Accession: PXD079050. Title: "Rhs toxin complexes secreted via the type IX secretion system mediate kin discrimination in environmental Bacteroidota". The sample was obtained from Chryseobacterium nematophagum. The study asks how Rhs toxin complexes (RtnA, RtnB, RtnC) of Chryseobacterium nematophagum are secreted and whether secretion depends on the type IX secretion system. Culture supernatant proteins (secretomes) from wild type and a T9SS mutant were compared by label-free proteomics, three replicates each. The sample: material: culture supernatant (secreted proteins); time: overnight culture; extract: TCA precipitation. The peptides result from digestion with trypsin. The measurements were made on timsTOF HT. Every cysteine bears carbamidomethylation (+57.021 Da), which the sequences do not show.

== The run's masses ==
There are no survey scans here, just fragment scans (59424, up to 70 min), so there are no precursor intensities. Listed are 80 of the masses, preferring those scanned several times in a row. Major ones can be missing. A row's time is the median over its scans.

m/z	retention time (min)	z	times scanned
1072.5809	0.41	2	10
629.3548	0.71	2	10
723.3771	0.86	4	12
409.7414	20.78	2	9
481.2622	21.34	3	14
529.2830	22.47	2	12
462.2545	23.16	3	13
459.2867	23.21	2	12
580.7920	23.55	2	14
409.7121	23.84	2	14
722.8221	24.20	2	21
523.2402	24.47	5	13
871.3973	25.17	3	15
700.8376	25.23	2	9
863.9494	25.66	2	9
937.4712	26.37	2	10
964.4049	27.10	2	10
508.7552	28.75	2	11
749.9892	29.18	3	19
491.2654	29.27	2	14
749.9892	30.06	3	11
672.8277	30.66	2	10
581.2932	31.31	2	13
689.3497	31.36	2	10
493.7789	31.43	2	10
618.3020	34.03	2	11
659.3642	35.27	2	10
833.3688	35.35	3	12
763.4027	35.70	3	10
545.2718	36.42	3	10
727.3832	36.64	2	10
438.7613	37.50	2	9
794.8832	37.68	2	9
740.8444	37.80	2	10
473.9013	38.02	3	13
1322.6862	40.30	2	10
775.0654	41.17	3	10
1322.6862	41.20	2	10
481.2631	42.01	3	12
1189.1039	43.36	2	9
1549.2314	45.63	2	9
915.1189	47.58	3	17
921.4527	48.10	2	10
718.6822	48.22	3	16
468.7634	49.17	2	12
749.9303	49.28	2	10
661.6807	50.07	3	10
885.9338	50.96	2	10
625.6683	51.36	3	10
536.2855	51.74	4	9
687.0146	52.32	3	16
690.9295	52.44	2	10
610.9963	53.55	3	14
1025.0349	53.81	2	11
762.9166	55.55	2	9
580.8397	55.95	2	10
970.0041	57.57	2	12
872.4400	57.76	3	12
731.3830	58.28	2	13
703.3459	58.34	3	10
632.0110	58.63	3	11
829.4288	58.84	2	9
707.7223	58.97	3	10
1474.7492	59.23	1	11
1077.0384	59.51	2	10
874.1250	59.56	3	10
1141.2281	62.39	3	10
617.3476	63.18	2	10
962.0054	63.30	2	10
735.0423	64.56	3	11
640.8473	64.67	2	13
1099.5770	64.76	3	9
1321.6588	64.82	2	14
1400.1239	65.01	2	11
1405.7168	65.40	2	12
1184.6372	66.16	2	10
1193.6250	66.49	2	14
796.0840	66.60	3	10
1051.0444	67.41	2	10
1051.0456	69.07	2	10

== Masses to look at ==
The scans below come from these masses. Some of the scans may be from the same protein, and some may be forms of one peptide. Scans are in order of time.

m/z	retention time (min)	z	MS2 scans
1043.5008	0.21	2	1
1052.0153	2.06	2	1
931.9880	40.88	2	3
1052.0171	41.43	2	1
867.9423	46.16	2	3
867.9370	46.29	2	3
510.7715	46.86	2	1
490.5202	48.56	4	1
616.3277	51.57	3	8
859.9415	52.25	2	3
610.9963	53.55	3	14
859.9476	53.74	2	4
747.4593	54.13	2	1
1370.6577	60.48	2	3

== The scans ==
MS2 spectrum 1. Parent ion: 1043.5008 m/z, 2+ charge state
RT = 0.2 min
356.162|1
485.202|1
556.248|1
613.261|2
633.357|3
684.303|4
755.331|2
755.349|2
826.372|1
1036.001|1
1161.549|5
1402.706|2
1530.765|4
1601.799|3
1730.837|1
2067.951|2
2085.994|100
Putative peptide: [Gln->pyro-Glu]-QMIEAGAAAVHFEDQLSSAK
Posterior probability: 90%
Could also be: nothing close
Protein: Isocitrate lyase (D1631_06320, A0A3M7TG07)
Assignments:
  356.162 b3
  485.202 b4
  556.248 b5
  613.261 b6
  633.357 y6
  684.303 b7
  755.331 b8
  826.372 b9
  1161.549 y10
  1402.706 y13
  1530.765 y15
  1601.799 y16
  1730.837 y17
  2085.994 precursor

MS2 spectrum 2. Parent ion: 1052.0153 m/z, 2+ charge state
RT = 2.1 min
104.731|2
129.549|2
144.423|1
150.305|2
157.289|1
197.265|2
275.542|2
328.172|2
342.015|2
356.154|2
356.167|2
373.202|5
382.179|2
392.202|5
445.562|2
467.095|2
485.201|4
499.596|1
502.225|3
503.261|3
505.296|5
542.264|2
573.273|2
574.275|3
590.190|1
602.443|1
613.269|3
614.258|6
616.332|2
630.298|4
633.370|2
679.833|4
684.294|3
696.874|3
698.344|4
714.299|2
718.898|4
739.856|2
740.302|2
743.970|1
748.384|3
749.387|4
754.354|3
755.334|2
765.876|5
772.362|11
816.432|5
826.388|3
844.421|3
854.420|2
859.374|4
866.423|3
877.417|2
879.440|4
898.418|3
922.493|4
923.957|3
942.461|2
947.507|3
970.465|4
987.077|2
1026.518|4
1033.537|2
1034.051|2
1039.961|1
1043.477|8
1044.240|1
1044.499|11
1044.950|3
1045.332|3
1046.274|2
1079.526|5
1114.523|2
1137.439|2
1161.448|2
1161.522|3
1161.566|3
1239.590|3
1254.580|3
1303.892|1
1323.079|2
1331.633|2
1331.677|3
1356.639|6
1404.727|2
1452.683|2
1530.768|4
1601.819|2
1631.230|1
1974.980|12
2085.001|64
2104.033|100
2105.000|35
Compared with scan 1, the neutral mass is about 17.03 Da heavier. Recurring here: that scan's y10, y15 and y16. Shifted by that mass: scan 1's b4 to 502.225, b5 to 573.273, b6 to 630.298, b8 to 772.362.
Putative peptide: QMIEAGAAAVHFEDQLSSAK
Posterior probability: 99%
Could also be: nothing close
Protein: Isocitrate lyase (D1631_06320, A0A3M7TG07)
Assignments:
  356.167 b3-17
  485.201 b4-17
  502.225 b4
  505.296 y5
  573.273 b5
  613.269 b6-17
  616.332 y6-17
  630.298 b6
  684.294 b7-17
  748.384 y7
  754.354 b8-18
  755.334 b8-17
  765.876 y15^2
  772.362 b8
  826.388 b9-17
  877.417 y8
  942.461 b10
  970.465 b19-17^2
  1079.526 b11
  1161.566 y10
  1331.677 y12
  1452.683 b14-18
  1530.768 y15
  1601.819 y16
  1974.980 y19

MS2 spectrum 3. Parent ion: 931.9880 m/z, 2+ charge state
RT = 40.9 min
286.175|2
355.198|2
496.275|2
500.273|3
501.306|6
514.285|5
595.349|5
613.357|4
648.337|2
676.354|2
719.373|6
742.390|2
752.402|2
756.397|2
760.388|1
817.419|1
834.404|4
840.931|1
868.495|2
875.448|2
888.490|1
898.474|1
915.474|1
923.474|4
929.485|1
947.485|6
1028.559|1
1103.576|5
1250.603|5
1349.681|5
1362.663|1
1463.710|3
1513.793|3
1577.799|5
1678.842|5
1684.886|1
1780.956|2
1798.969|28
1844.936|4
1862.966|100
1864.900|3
Putative peptide: IATLDVM[Oxidation]GVLDAM[Oxidation]PEKK
Posterior probability: 99%
Could also be: nothing close
Protein: OmpH family outer membrane protein (D1631_04805, A0A3M7LE65)
Assignments:
  286.175 b3
  355.198 internal PEK
  496.275 b5-18
  501.306 y4
  514.285 b5
  595.349 b6-18
  613.357 b6
  648.337 y5
  719.373 y6
  742.390 b7-18
  760.388 b7
  817.419 b8
  834.404 y7
  875.448 y16^2
  898.474 b9-18
  923.474 precursor-17^2
  929.485 y8-18
  947.485 y8
  1028.559 y9-18
  1103.576 y10
  1250.603 y11
  1349.681 y12
  1362.663 b13
  1513.793 y14-64
  1577.799 y14
  1678.842 y15
  1862.966 precursor

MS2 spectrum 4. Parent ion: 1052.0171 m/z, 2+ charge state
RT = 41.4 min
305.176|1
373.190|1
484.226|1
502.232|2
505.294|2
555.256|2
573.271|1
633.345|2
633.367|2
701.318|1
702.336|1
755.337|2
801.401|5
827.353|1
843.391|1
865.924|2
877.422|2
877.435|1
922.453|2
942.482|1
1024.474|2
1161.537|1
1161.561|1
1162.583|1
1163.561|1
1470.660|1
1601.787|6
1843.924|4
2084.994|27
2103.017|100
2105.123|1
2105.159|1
The same precursor as scan 2, but 39 min later. Shared peaks include scan 2's b4, b5, b10, y5, y8, y10 and y16.
Putative peptide: QMIEAGAAAVHFEDQLSSAK
Posterior probability: 99%
Could also be: nothing close
Protein: Isocitrate lyase (D1631_06320, A0A3M7TG07)
Assignments:
  373.190 b3
  484.226 b4-18
  502.232 b4
  505.294 y5
  555.256 b5-18
  573.271 b5
  633.367 y6
  701.318 b7
  755.337 b8-17
  801.401 y16^2
  843.391 b9
  865.924 y17^2
  877.422 y8
  922.453 y18^2
  942.482 b10
  1161.561 y10
  1470.660 b14
  1601.787 y16
  1843.924 y18
  2103.017 precursor

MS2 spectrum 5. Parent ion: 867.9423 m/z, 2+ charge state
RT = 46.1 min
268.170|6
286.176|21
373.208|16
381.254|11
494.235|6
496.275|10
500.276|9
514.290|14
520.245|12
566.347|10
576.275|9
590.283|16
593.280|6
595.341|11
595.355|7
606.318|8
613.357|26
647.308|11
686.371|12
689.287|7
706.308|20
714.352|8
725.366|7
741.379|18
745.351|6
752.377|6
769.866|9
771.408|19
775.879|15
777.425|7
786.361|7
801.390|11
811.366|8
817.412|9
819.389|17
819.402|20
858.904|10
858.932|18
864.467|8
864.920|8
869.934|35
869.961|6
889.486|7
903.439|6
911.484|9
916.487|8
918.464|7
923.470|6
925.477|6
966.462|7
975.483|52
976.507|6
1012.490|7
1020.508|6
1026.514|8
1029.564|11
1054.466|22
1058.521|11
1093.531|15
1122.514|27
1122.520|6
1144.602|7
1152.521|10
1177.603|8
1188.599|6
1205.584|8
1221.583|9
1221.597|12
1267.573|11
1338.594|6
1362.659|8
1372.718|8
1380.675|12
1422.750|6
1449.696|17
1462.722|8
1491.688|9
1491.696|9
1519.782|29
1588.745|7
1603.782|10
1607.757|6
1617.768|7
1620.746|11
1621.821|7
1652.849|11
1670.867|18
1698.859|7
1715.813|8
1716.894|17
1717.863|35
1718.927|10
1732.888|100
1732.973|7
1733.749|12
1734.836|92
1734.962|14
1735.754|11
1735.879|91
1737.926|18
Compared with scan 3, this peptide measures about 128.09 Da lighter. Recurring here: that scan's b3, b5, b6, b8 and b13. Shifted by that mass: that scan's y4 to 373.208 (y3 here), y5 to 520.245 (y4 here), y7 to 706.308 (y6 here), y8 to 819.389 (y7 here), y10 to 975.483 (y9 here).
Putative peptide: IATLDVM[Oxidation]GVLDAM[Oxidation]PEK
Posterior probability: 99%
Could also be: nothing close
Protein: OmpH family outer membrane protein (D1631_04805, A0A3M7LE65)
Assignments:
  268.170 b3-18
  286.176 b3
  373.208 y3
  381.254 b4-18
  496.275 b5-18
  514.290 b5
  520.245 y4
  595.341 b6-18
  613.357 b6
  689.287 y6-17
  706.308 y6
  725.366 y13^2
  775.879 y14^2
  801.390 y7-18
  817.412 b8
  819.389 y7
  858.932 precursor-18^2
  911.484 y9-64
  916.487 b9
  918.464 y8
  975.483 y9
  1029.564 b10
  1058.521 y10-64
  1122.514 y10
  1144.602 b11
  1221.583 y11
  1362.659 b13
  1449.696 y13
  1588.745 b15
  1603.782 y15-18

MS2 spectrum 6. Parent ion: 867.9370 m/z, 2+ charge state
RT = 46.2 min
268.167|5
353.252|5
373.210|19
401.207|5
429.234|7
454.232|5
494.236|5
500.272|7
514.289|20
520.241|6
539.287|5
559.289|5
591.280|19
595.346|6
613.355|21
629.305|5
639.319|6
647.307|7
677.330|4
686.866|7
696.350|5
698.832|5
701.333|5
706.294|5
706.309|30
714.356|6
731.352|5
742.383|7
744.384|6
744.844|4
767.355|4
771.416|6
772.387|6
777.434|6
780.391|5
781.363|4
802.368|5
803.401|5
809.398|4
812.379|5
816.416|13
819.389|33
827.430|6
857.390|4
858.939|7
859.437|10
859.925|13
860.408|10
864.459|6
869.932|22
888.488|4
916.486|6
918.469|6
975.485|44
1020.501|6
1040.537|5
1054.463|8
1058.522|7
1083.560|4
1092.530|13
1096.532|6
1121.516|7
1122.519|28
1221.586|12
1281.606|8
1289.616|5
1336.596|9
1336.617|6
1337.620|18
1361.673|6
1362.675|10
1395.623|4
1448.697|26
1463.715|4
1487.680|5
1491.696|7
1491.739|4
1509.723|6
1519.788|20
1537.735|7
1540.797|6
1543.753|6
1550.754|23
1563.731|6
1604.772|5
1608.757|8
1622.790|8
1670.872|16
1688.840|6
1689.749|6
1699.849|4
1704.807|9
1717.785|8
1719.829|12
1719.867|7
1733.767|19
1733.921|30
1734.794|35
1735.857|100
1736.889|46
The same precursor as scan 5 and at about the same time. The peaks in common include that scan's y3, y4, y6, y7, y8, y9, y10 and y11.
Putative peptide: IATLDVM[Oxidation]GVLDAM[Oxidation]PEK
Posterior probability: 99%
Could also be: nothing close
Protein: OmpH family outer membrane protein (D1631_04805, A0A3M7LE65)
Assignments:
  268.167 b3-18
  373.210 y3
  401.207 internal ATLD
  429.234 internal TLDV
  514.289 b5
  520.241 y4
  591.280 y5
  595.346 b6-18
  613.355 b6
  706.309 y6
  742.383 b7-18
  767.355 y14-17^2
  802.368 y7-17
  819.389 y7
  858.939 precursor-18^2
  859.437 precursor-17^2
  888.488 a9
  916.486 b9
  918.469 y8
  975.485 y9
  1058.522 y10-64
  1122.519 y10
  1221.586 y11
  1336.617 y12
  1362.675 b13
  1550.754 y14
  1604.772 y15-17

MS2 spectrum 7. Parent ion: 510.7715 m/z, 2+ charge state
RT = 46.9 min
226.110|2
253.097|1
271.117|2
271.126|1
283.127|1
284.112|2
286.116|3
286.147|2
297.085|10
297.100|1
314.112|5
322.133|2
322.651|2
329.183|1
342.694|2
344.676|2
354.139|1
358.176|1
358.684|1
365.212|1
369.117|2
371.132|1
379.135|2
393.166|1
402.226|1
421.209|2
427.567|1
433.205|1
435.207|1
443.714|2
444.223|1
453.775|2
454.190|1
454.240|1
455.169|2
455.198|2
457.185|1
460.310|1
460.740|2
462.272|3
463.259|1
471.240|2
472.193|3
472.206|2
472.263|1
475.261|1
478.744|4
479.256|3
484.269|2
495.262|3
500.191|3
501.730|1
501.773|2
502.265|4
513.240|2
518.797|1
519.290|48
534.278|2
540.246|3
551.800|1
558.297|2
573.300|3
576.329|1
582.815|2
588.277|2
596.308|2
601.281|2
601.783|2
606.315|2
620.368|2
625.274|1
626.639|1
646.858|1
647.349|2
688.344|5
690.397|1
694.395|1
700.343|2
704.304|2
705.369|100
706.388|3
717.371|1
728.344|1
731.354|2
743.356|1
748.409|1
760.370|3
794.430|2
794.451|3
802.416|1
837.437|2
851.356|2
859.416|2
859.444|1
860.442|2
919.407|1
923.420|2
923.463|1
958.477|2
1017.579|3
Putative peptide: no peptide assigned

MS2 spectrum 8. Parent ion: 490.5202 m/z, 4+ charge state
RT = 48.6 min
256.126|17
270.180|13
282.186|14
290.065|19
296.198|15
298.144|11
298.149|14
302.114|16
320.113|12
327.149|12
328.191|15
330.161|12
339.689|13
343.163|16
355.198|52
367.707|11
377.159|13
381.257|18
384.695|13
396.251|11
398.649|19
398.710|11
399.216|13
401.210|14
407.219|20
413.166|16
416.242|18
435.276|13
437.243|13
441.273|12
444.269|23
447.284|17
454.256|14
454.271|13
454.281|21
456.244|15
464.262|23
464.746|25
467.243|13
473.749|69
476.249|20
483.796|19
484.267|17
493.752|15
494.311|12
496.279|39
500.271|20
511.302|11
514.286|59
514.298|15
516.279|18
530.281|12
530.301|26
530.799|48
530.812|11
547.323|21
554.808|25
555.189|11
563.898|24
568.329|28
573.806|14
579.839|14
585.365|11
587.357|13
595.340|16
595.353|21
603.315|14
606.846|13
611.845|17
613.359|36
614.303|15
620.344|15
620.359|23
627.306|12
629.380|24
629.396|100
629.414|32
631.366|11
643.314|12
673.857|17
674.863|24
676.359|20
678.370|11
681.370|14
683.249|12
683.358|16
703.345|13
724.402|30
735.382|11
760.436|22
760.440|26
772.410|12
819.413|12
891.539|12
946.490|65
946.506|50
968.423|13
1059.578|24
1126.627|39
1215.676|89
Putative peptide: IATLDVMGVLDAMPEKKK
Posterior probability: 99%
Could also be: nothing close
Protein: OmpH family outer membrane protein (D1631_04805, A0A3M7LE65)
Assignments:
  270.180 internal GVL
  355.198 internal PEK
  381.257 b4-18
  416.242 y7^2
  464.746 y8-18^2
  473.749 y8^2
  496.279 b5-18
  514.286 b5
  530.301 y9^2
  579.839 y10^2
  585.365 a6
  595.340 b6-18
  613.359 b6
  629.396 y5
  673.857 y12^2
  760.440 y6
  772.410 y14-17^2
  946.506 y8
  1059.578 y9
  1215.676 y11

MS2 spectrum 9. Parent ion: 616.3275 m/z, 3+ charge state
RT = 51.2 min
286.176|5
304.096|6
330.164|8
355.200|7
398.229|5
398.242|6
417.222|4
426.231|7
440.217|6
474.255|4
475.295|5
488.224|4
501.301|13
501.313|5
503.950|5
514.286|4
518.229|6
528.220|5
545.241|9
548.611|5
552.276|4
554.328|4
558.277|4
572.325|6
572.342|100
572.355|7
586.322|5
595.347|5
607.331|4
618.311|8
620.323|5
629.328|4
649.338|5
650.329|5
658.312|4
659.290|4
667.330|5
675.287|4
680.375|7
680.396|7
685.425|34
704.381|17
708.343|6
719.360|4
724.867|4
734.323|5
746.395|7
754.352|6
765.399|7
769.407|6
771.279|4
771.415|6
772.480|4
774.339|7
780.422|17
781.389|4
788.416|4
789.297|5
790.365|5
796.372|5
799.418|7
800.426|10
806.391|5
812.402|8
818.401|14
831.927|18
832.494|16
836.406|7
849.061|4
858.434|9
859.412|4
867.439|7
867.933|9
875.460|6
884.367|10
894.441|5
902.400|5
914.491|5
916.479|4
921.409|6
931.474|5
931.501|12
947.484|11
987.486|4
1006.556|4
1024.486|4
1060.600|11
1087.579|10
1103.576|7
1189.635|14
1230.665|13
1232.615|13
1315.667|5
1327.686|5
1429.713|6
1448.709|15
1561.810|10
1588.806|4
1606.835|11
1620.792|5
Against scan 3, the neutral mass is about 16.00 Da lighter. Recurring here: that scan's b3, b5 and y4. Moved by the same mass, divided by the ion's charge: that scan's y7 to 818.401, y8 to 931.501, y10 to 1087.579, y14 to 1561.810, y16^2 to 867.439.
Putative peptide: IATLDVM[Oxidation]GVLDAMPEKK
Posterior probability: 95%
Could also be: nothing close
Protein: OmpH family outer membrane protein (D1631_04805, A0A3M7LE65)
Assignments:
  286.176 b3
  501.301 y4
  514.286 b5
  595.347 b6-18
  724.867 y13^2
  781.389 y14^2
  799.418 b8-18
  818.401 y7
  831.927 y15^2
  858.434 y16-18^2
  867.439 y16^2
  867.933 y16^2+i
  916.479 b9
  931.501 y8
  1087.579 y10
  1315.667 y12-18
  1448.709 y13
  1561.810 y14

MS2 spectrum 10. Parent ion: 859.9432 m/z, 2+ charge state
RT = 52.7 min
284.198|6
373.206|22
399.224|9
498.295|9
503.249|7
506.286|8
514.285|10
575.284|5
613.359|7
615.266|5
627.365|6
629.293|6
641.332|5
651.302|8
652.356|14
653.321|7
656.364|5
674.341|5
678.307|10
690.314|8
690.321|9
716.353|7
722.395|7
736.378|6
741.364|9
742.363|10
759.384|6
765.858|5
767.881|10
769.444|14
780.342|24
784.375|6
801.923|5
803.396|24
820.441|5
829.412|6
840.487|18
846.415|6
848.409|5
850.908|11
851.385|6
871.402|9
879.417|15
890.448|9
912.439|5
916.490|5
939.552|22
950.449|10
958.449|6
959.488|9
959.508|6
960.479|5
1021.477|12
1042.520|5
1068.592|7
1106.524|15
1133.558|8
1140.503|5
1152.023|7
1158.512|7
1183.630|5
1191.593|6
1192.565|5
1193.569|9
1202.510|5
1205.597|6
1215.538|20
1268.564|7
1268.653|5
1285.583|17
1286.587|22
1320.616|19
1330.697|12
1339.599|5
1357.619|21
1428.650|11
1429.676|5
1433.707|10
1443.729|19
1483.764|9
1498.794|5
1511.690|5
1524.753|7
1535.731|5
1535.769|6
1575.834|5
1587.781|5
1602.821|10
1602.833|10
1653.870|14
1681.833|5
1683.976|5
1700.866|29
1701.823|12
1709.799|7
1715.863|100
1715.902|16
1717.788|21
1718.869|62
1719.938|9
Compared with scan 6, the neutral mass is about 15.99 Da lighter. Shared peaks include scan 6's b5, b6, b9 and y3. Moved by the same mass: that scan's y5 to 575.284, y6 to 690.314, y7 to 803.396, y9 to 959.488, y10 to 1106.524.
Putative peptide: IATLDVM[Oxidation]GVLDAMPEK
Posterior probability: 99%
Could also be: nothing close
Protein: OmpH family outer membrane protein (D1631_04805, A0A3M7LE65)
Assignments:
  373.206 y3
  514.285 b5
  575.284 y5
  613.359 b6
  690.314 y6
  767.881 y14^2
  803.396 y7
  916.490 b9
  959.488 y9
  1042.520 y10-64
  1106.524 y10
  1205.597 y11
  1320.616 y12
  1433.707 y13
  1443.729 b14
  1587.781 y15-18
  1718.869 precursor

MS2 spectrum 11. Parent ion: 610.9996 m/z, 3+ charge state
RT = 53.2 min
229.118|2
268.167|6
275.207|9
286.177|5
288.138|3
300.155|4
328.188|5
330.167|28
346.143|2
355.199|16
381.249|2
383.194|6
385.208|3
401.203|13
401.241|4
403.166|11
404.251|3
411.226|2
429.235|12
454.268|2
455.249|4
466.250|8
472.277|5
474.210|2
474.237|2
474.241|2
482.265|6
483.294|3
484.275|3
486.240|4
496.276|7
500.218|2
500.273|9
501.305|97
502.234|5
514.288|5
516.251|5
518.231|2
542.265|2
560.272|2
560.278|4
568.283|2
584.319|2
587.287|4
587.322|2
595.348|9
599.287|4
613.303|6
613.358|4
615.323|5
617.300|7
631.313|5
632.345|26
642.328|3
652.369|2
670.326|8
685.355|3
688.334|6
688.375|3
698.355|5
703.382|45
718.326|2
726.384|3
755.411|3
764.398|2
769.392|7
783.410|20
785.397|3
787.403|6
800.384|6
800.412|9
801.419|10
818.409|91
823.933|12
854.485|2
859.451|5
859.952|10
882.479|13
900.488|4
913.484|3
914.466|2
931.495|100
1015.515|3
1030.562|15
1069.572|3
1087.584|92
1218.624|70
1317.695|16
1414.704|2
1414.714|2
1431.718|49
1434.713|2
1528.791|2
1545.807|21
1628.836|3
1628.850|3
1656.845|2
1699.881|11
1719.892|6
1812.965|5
Relative to scan 9, this peptide measures about 15.98 Da lighter. The peaks in common include scan 9's b3, b5, y4, y7, y8 and y10. Moved by the same mass, divided by the ion's charge: scan 9's b9 to 900.488, y14 to 1545.807, y15^2 to 823.933, y16^2 to 859.451.
Putative peptide: IATLDVMGVLDAMPEKK
Posterior probability: 98%
Could also be: nothing close
Protein: OmpH family outer membrane protein (D1631_04805, A0A3M7LE65)
Assignments:
  229.118 internal LD
  268.167 b3-18
  275.207 y2
  286.177 b3
  288.138 internal VMG
  300.155 internal LDA
  328.188 internal LDV
  330.167 internal TLD
  346.143 internal DVM
  355.199 internal PEK
  381.249 b4-18
  385.208 internal GVLD
  401.203 internal ATLD
  403.166 internal DVMG
  404.251 y3
  429.235 internal TLDV
  466.250 y8^2
  483.294 y4-18
  484.275 y4-17
  486.240 internal MPEK
  496.276 b5-18
  501.305 y4
  514.288 b5
  595.348 b6-18
  613.358 b6
  615.323 y5-17
  632.345 y5
  703.382 y6
  726.384 b7-18
  764.398 y14-18^2
  783.410 b8-18
  801.419 b8
  818.409 y7
  823.933 y15^2
  859.451 y16^2
  859.952 y16^2+i
  882.479 b9-18
  900.488 b9
  913.484 y8-18
  914.466 y8-17
  931.495 y8
  1030.562 y9
  1069.572 y10-18
  1087.584 y10
  1218.624 y11
  1317.695 y12
  1414.704 y13-18
  1528.791 y14-17
  1545.807 y14
  1628.836 y15-18
  1699.881 y16-18

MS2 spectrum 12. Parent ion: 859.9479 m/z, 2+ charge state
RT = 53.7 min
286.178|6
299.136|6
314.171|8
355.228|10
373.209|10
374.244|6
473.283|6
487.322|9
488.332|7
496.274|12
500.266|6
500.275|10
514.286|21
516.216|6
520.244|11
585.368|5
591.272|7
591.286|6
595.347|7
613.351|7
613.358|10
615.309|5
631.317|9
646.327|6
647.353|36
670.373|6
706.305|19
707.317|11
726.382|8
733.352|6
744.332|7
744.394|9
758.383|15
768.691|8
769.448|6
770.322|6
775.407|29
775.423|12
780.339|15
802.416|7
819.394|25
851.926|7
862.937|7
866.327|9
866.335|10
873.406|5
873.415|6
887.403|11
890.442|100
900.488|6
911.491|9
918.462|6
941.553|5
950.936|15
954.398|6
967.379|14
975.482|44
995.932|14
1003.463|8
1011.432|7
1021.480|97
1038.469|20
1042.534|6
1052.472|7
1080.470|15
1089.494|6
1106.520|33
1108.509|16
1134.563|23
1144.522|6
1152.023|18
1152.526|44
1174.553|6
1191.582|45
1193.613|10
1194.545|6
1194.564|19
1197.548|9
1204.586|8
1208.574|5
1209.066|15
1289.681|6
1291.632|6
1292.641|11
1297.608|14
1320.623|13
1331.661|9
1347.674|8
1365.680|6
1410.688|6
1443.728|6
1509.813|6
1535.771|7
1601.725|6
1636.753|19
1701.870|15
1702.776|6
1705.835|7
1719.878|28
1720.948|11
Same precursor as scan 10. A modification may sit on another residue here, which would move the fragments between the two sites. Recurring here: that scan's b5, b6, b14, y3, y10 and y12.
Putative peptide: IATLDVMGVLDAM[Oxidation]PEK
Posterior probability: 99%
Could also be: nothing close
Protein: OmpH family outer membrane protein (D1631_04805, A0A3M7LE65)
Assignments:
  286.178 b3
  373.209 y3
  496.274 b5-18
  514.286 b5
  520.244 y4
  591.286 y5
  595.347 b6-18
  613.358 b6
  706.305 y6
  726.382 b7-18
  744.394 b7
  819.394 y7
  900.488 b9
  911.491 y9-64
  918.462 y8
  975.482 y9
  1042.534 y10-64
  1089.494 y10-17
  1106.520 y10
  1320.623 y12
  1443.728 b14

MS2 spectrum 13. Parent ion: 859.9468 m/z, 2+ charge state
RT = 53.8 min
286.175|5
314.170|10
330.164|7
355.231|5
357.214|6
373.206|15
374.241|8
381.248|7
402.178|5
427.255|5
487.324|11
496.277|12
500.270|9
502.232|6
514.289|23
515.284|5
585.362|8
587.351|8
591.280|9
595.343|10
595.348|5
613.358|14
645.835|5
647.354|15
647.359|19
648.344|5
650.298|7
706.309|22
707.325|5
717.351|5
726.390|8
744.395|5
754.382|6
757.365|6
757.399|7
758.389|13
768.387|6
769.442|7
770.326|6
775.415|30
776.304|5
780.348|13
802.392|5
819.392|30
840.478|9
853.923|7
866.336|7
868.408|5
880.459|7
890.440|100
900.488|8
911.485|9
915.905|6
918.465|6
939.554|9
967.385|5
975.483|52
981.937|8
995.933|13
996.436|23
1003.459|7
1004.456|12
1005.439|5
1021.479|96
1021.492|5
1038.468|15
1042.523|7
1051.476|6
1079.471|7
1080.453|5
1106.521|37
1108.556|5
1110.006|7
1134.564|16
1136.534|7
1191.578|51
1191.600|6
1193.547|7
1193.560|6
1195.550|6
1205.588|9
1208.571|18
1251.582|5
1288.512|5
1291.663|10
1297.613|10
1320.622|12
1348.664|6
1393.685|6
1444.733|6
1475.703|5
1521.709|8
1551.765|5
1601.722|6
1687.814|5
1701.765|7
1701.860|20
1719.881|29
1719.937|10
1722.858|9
Same precursor as scan 12 and at about the same time. The peaks in common include that scan's y3, y5, y6, y7, y8, y9, y10 and y12.
Putative peptide: IATLDVMGVLDAM[Oxidation]PEK
Posterior probability: 99%
Could also be: nothing close
Protein: OmpH family outer membrane protein (D1631_04805, A0A3M7LE65)
Assignments:
  286.175 b3
  330.164 internal TLD
  373.206 y3
  381.248 b4-18
  496.277 b5-18
  502.232 y4-18
  514.289 b5
  585.362 a6
  591.280 y5
  595.343 b6-18
  613.358 b6
  706.309 y6
  717.351 y13^2
  726.390 b7-18
  744.395 b7
  819.392 y7
  900.488 b9
  911.485 y9-64
  918.465 y8
  975.483 y9
  1042.523 y10-64
  1106.521 y10
  1205.588 y11
  1320.622 y12

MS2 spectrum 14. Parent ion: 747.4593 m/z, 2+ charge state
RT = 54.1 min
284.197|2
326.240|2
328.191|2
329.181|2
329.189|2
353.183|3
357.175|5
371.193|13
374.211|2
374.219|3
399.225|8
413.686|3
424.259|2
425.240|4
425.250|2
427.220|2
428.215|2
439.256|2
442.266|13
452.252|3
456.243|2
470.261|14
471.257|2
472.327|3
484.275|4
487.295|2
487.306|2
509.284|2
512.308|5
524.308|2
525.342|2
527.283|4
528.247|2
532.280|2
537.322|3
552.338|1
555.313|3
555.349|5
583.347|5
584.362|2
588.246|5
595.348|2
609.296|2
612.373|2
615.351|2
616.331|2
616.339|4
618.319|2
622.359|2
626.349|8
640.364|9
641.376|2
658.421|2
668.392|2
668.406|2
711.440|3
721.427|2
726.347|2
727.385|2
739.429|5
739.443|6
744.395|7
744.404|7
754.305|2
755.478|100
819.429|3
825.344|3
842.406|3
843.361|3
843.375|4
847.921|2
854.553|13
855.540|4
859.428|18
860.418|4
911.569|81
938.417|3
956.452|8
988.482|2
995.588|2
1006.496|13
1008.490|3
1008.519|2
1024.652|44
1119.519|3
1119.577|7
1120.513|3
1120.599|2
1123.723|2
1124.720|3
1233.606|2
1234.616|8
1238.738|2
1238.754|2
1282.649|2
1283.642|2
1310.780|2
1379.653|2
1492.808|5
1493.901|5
Putative peptide: LAADVLGVPSVIIAR
Posterior probability: 99%
Could also be: nothing close
Protein: Isocitrate lyase (D1631_06320, A0A3M7TG07)
Assignments:
  353.183 b4-18
  357.175 internal AADV
  371.193 b4
  399.225 internal ADVL
  442.266 a5
  452.252 b5-18
  470.261 b5
  472.327 y4
  555.349 a6
  583.347 b6
  612.373 a7
  622.359 b7-18
  640.364 b7
  658.421 y6
  711.440 a8
  721.427 b8-18
  739.429 b8
  755.478 y7
  854.553 y8
  911.569 y9
  1024.652 y10
  1123.723 y11
  1124.720 y11+i
  1238.754 y12
  1493.901 precursor
Another precursor seems to contribute: MVNENPSALYLFDQELAQR [z=3] - b5 588.246, y5 616.339, y6 744.404, y7 859.428, b9 956.452, y8 1006.496, b10 1119.519, y9 1119.577, y10 1282.649

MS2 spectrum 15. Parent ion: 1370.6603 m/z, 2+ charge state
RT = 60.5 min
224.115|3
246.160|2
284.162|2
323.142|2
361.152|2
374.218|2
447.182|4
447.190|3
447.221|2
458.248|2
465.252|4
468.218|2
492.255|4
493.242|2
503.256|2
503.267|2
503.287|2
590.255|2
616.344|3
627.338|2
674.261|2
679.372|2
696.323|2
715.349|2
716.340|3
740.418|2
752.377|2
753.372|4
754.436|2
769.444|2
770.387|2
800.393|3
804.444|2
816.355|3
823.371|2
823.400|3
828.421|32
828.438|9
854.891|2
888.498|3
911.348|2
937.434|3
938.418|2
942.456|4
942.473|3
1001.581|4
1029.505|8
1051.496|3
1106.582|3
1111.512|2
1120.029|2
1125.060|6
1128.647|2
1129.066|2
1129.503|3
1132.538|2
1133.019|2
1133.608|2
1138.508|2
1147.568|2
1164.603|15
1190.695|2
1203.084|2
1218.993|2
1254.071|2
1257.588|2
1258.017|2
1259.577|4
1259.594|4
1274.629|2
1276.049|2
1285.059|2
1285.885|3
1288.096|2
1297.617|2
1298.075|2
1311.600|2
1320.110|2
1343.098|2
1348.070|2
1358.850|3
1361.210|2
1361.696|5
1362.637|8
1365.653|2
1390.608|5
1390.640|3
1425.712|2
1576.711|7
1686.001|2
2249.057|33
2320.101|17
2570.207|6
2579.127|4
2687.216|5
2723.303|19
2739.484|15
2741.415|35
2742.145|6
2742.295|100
Putative peptide: GLSYAPYADLIWMETSNPDLEQAR
Posterior probability: 99%
Could also be: nothing close
Protein: Isocitrate lyase (D1631_06320, A0A3M7TG07)
Assignments:
  246.160 y2
  374.218 y3
  447.190 internal PYAD
  492.255 b5
  503.256 y4
  616.344 y5
  823.400 b8
  828.421 y7
  938.418 b9
  942.456 y8
  1029.505 y9
  1051.496 b10
  1164.603 b11
  1259.594 y11
  1390.640 y12
  1576.711 y13
  2249.057 y19
  2320.101 y20
  2570.207 y22

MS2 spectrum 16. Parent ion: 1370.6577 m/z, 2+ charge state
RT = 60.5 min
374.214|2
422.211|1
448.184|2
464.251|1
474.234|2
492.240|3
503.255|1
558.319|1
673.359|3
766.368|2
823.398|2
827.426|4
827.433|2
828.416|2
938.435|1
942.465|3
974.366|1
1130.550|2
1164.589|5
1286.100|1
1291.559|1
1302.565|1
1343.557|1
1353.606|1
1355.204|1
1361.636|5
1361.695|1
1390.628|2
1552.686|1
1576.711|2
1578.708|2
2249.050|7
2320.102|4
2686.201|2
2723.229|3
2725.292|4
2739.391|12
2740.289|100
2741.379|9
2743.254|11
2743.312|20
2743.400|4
Same precursor as scan 15 and at about the same time. Recurring here: scan 15's y3, y4, y7, y8, y12, y13, y19 and y20.
Putative peptide: GLSYAPYADLIWMETSNPDLEQAR
Posterior probability: 90%
Could also be: nothing close
Protein: Isocitrate lyase (D1631_06320, A0A3M7TG07)
Assignments:
  374.214 y3
  464.251 a5
  474.234 b5-18
  492.240 b5
  503.255 y4
  823.398 b8
  828.416 y7
  938.435 b9
  942.465 y8
  1130.550 y10
  1164.589 b11
  1361.636 precursor-18^2
  1390.628 y12
  1576.711 y13
  2249.050 y19
  2320.102 y20
  2740.289 precursor

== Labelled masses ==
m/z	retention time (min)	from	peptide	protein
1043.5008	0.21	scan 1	[Gln->pyro-Glu]-QMIEAGAAAVHFEDQLSSAK	Isocitrate lyase (A0A3M7TG07)
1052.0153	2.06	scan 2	QMIEAGAAAVHFEDQLSSAK	Isocitrate lyase (A0A3M7TG07)
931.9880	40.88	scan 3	IATLDVM[Oxidation]GVLDAM[Oxidation]PEKK	OmpH family outer membrane protein (A0A3M7LE65)
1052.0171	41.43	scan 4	QMIEAGAAAVHFEDQLSSAK	Isocitrate lyase (A0A3M7TG07)
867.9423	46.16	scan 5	IATLDVM[Oxidation]GVLDAM[Oxidation]PEK	OmpH family outer membrane protein (A0A3M7LE65)
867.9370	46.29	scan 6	IATLDVM[Oxidation]GVLDAM[Oxidation]PEK	OmpH family outer membrane protein (A0A3M7LE65)
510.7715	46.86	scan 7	unknown	-
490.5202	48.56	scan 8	IATLDVMGVLDAMPEKKK	OmpH family outer membrane protein (A0A3M7LE65)
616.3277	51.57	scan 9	IATLDVM[Oxidation]GVLDAMPEKK	OmpH family outer membrane protein (A0A3M7LE65)
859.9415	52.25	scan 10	IATLDVM[Oxidation]GVLDAMPEK	OmpH family outer membrane protein (A0A3M7LE65)
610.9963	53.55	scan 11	IATLDVMGVLDAMPEKK	OmpH family outer membrane protein (A0A3M7LE65)
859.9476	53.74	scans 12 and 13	IATLDVMGVLDAM[Oxidation]PEK	OmpH family outer membrane protein (A0A3M7LE65)
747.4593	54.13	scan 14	LAADVLGVPSVIIAR	Isocitrate lyase (A0A3M7TG07)
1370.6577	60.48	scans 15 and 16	GLSYAPYADLIWMETSNPDLEQAR	Isocitrate lyase (A0A3M7TG07)

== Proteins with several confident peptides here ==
- Scans 1, 2, 4, 14, 15 and 16: 3 peptides of Isocitrate lyase (D1631_06320, A0A3M7TG07). These scans cover residues 167-186, 211-225 and 269-292 of its 426 residues.
- Scans 3, 5, 6, 8, 9, 10, 11, 12 and 13: 3 peptides of OmpH family outer membrane protein (D1631_04805, A0A3M7LE65). These scans cover residues 25-42 of its 166 residues.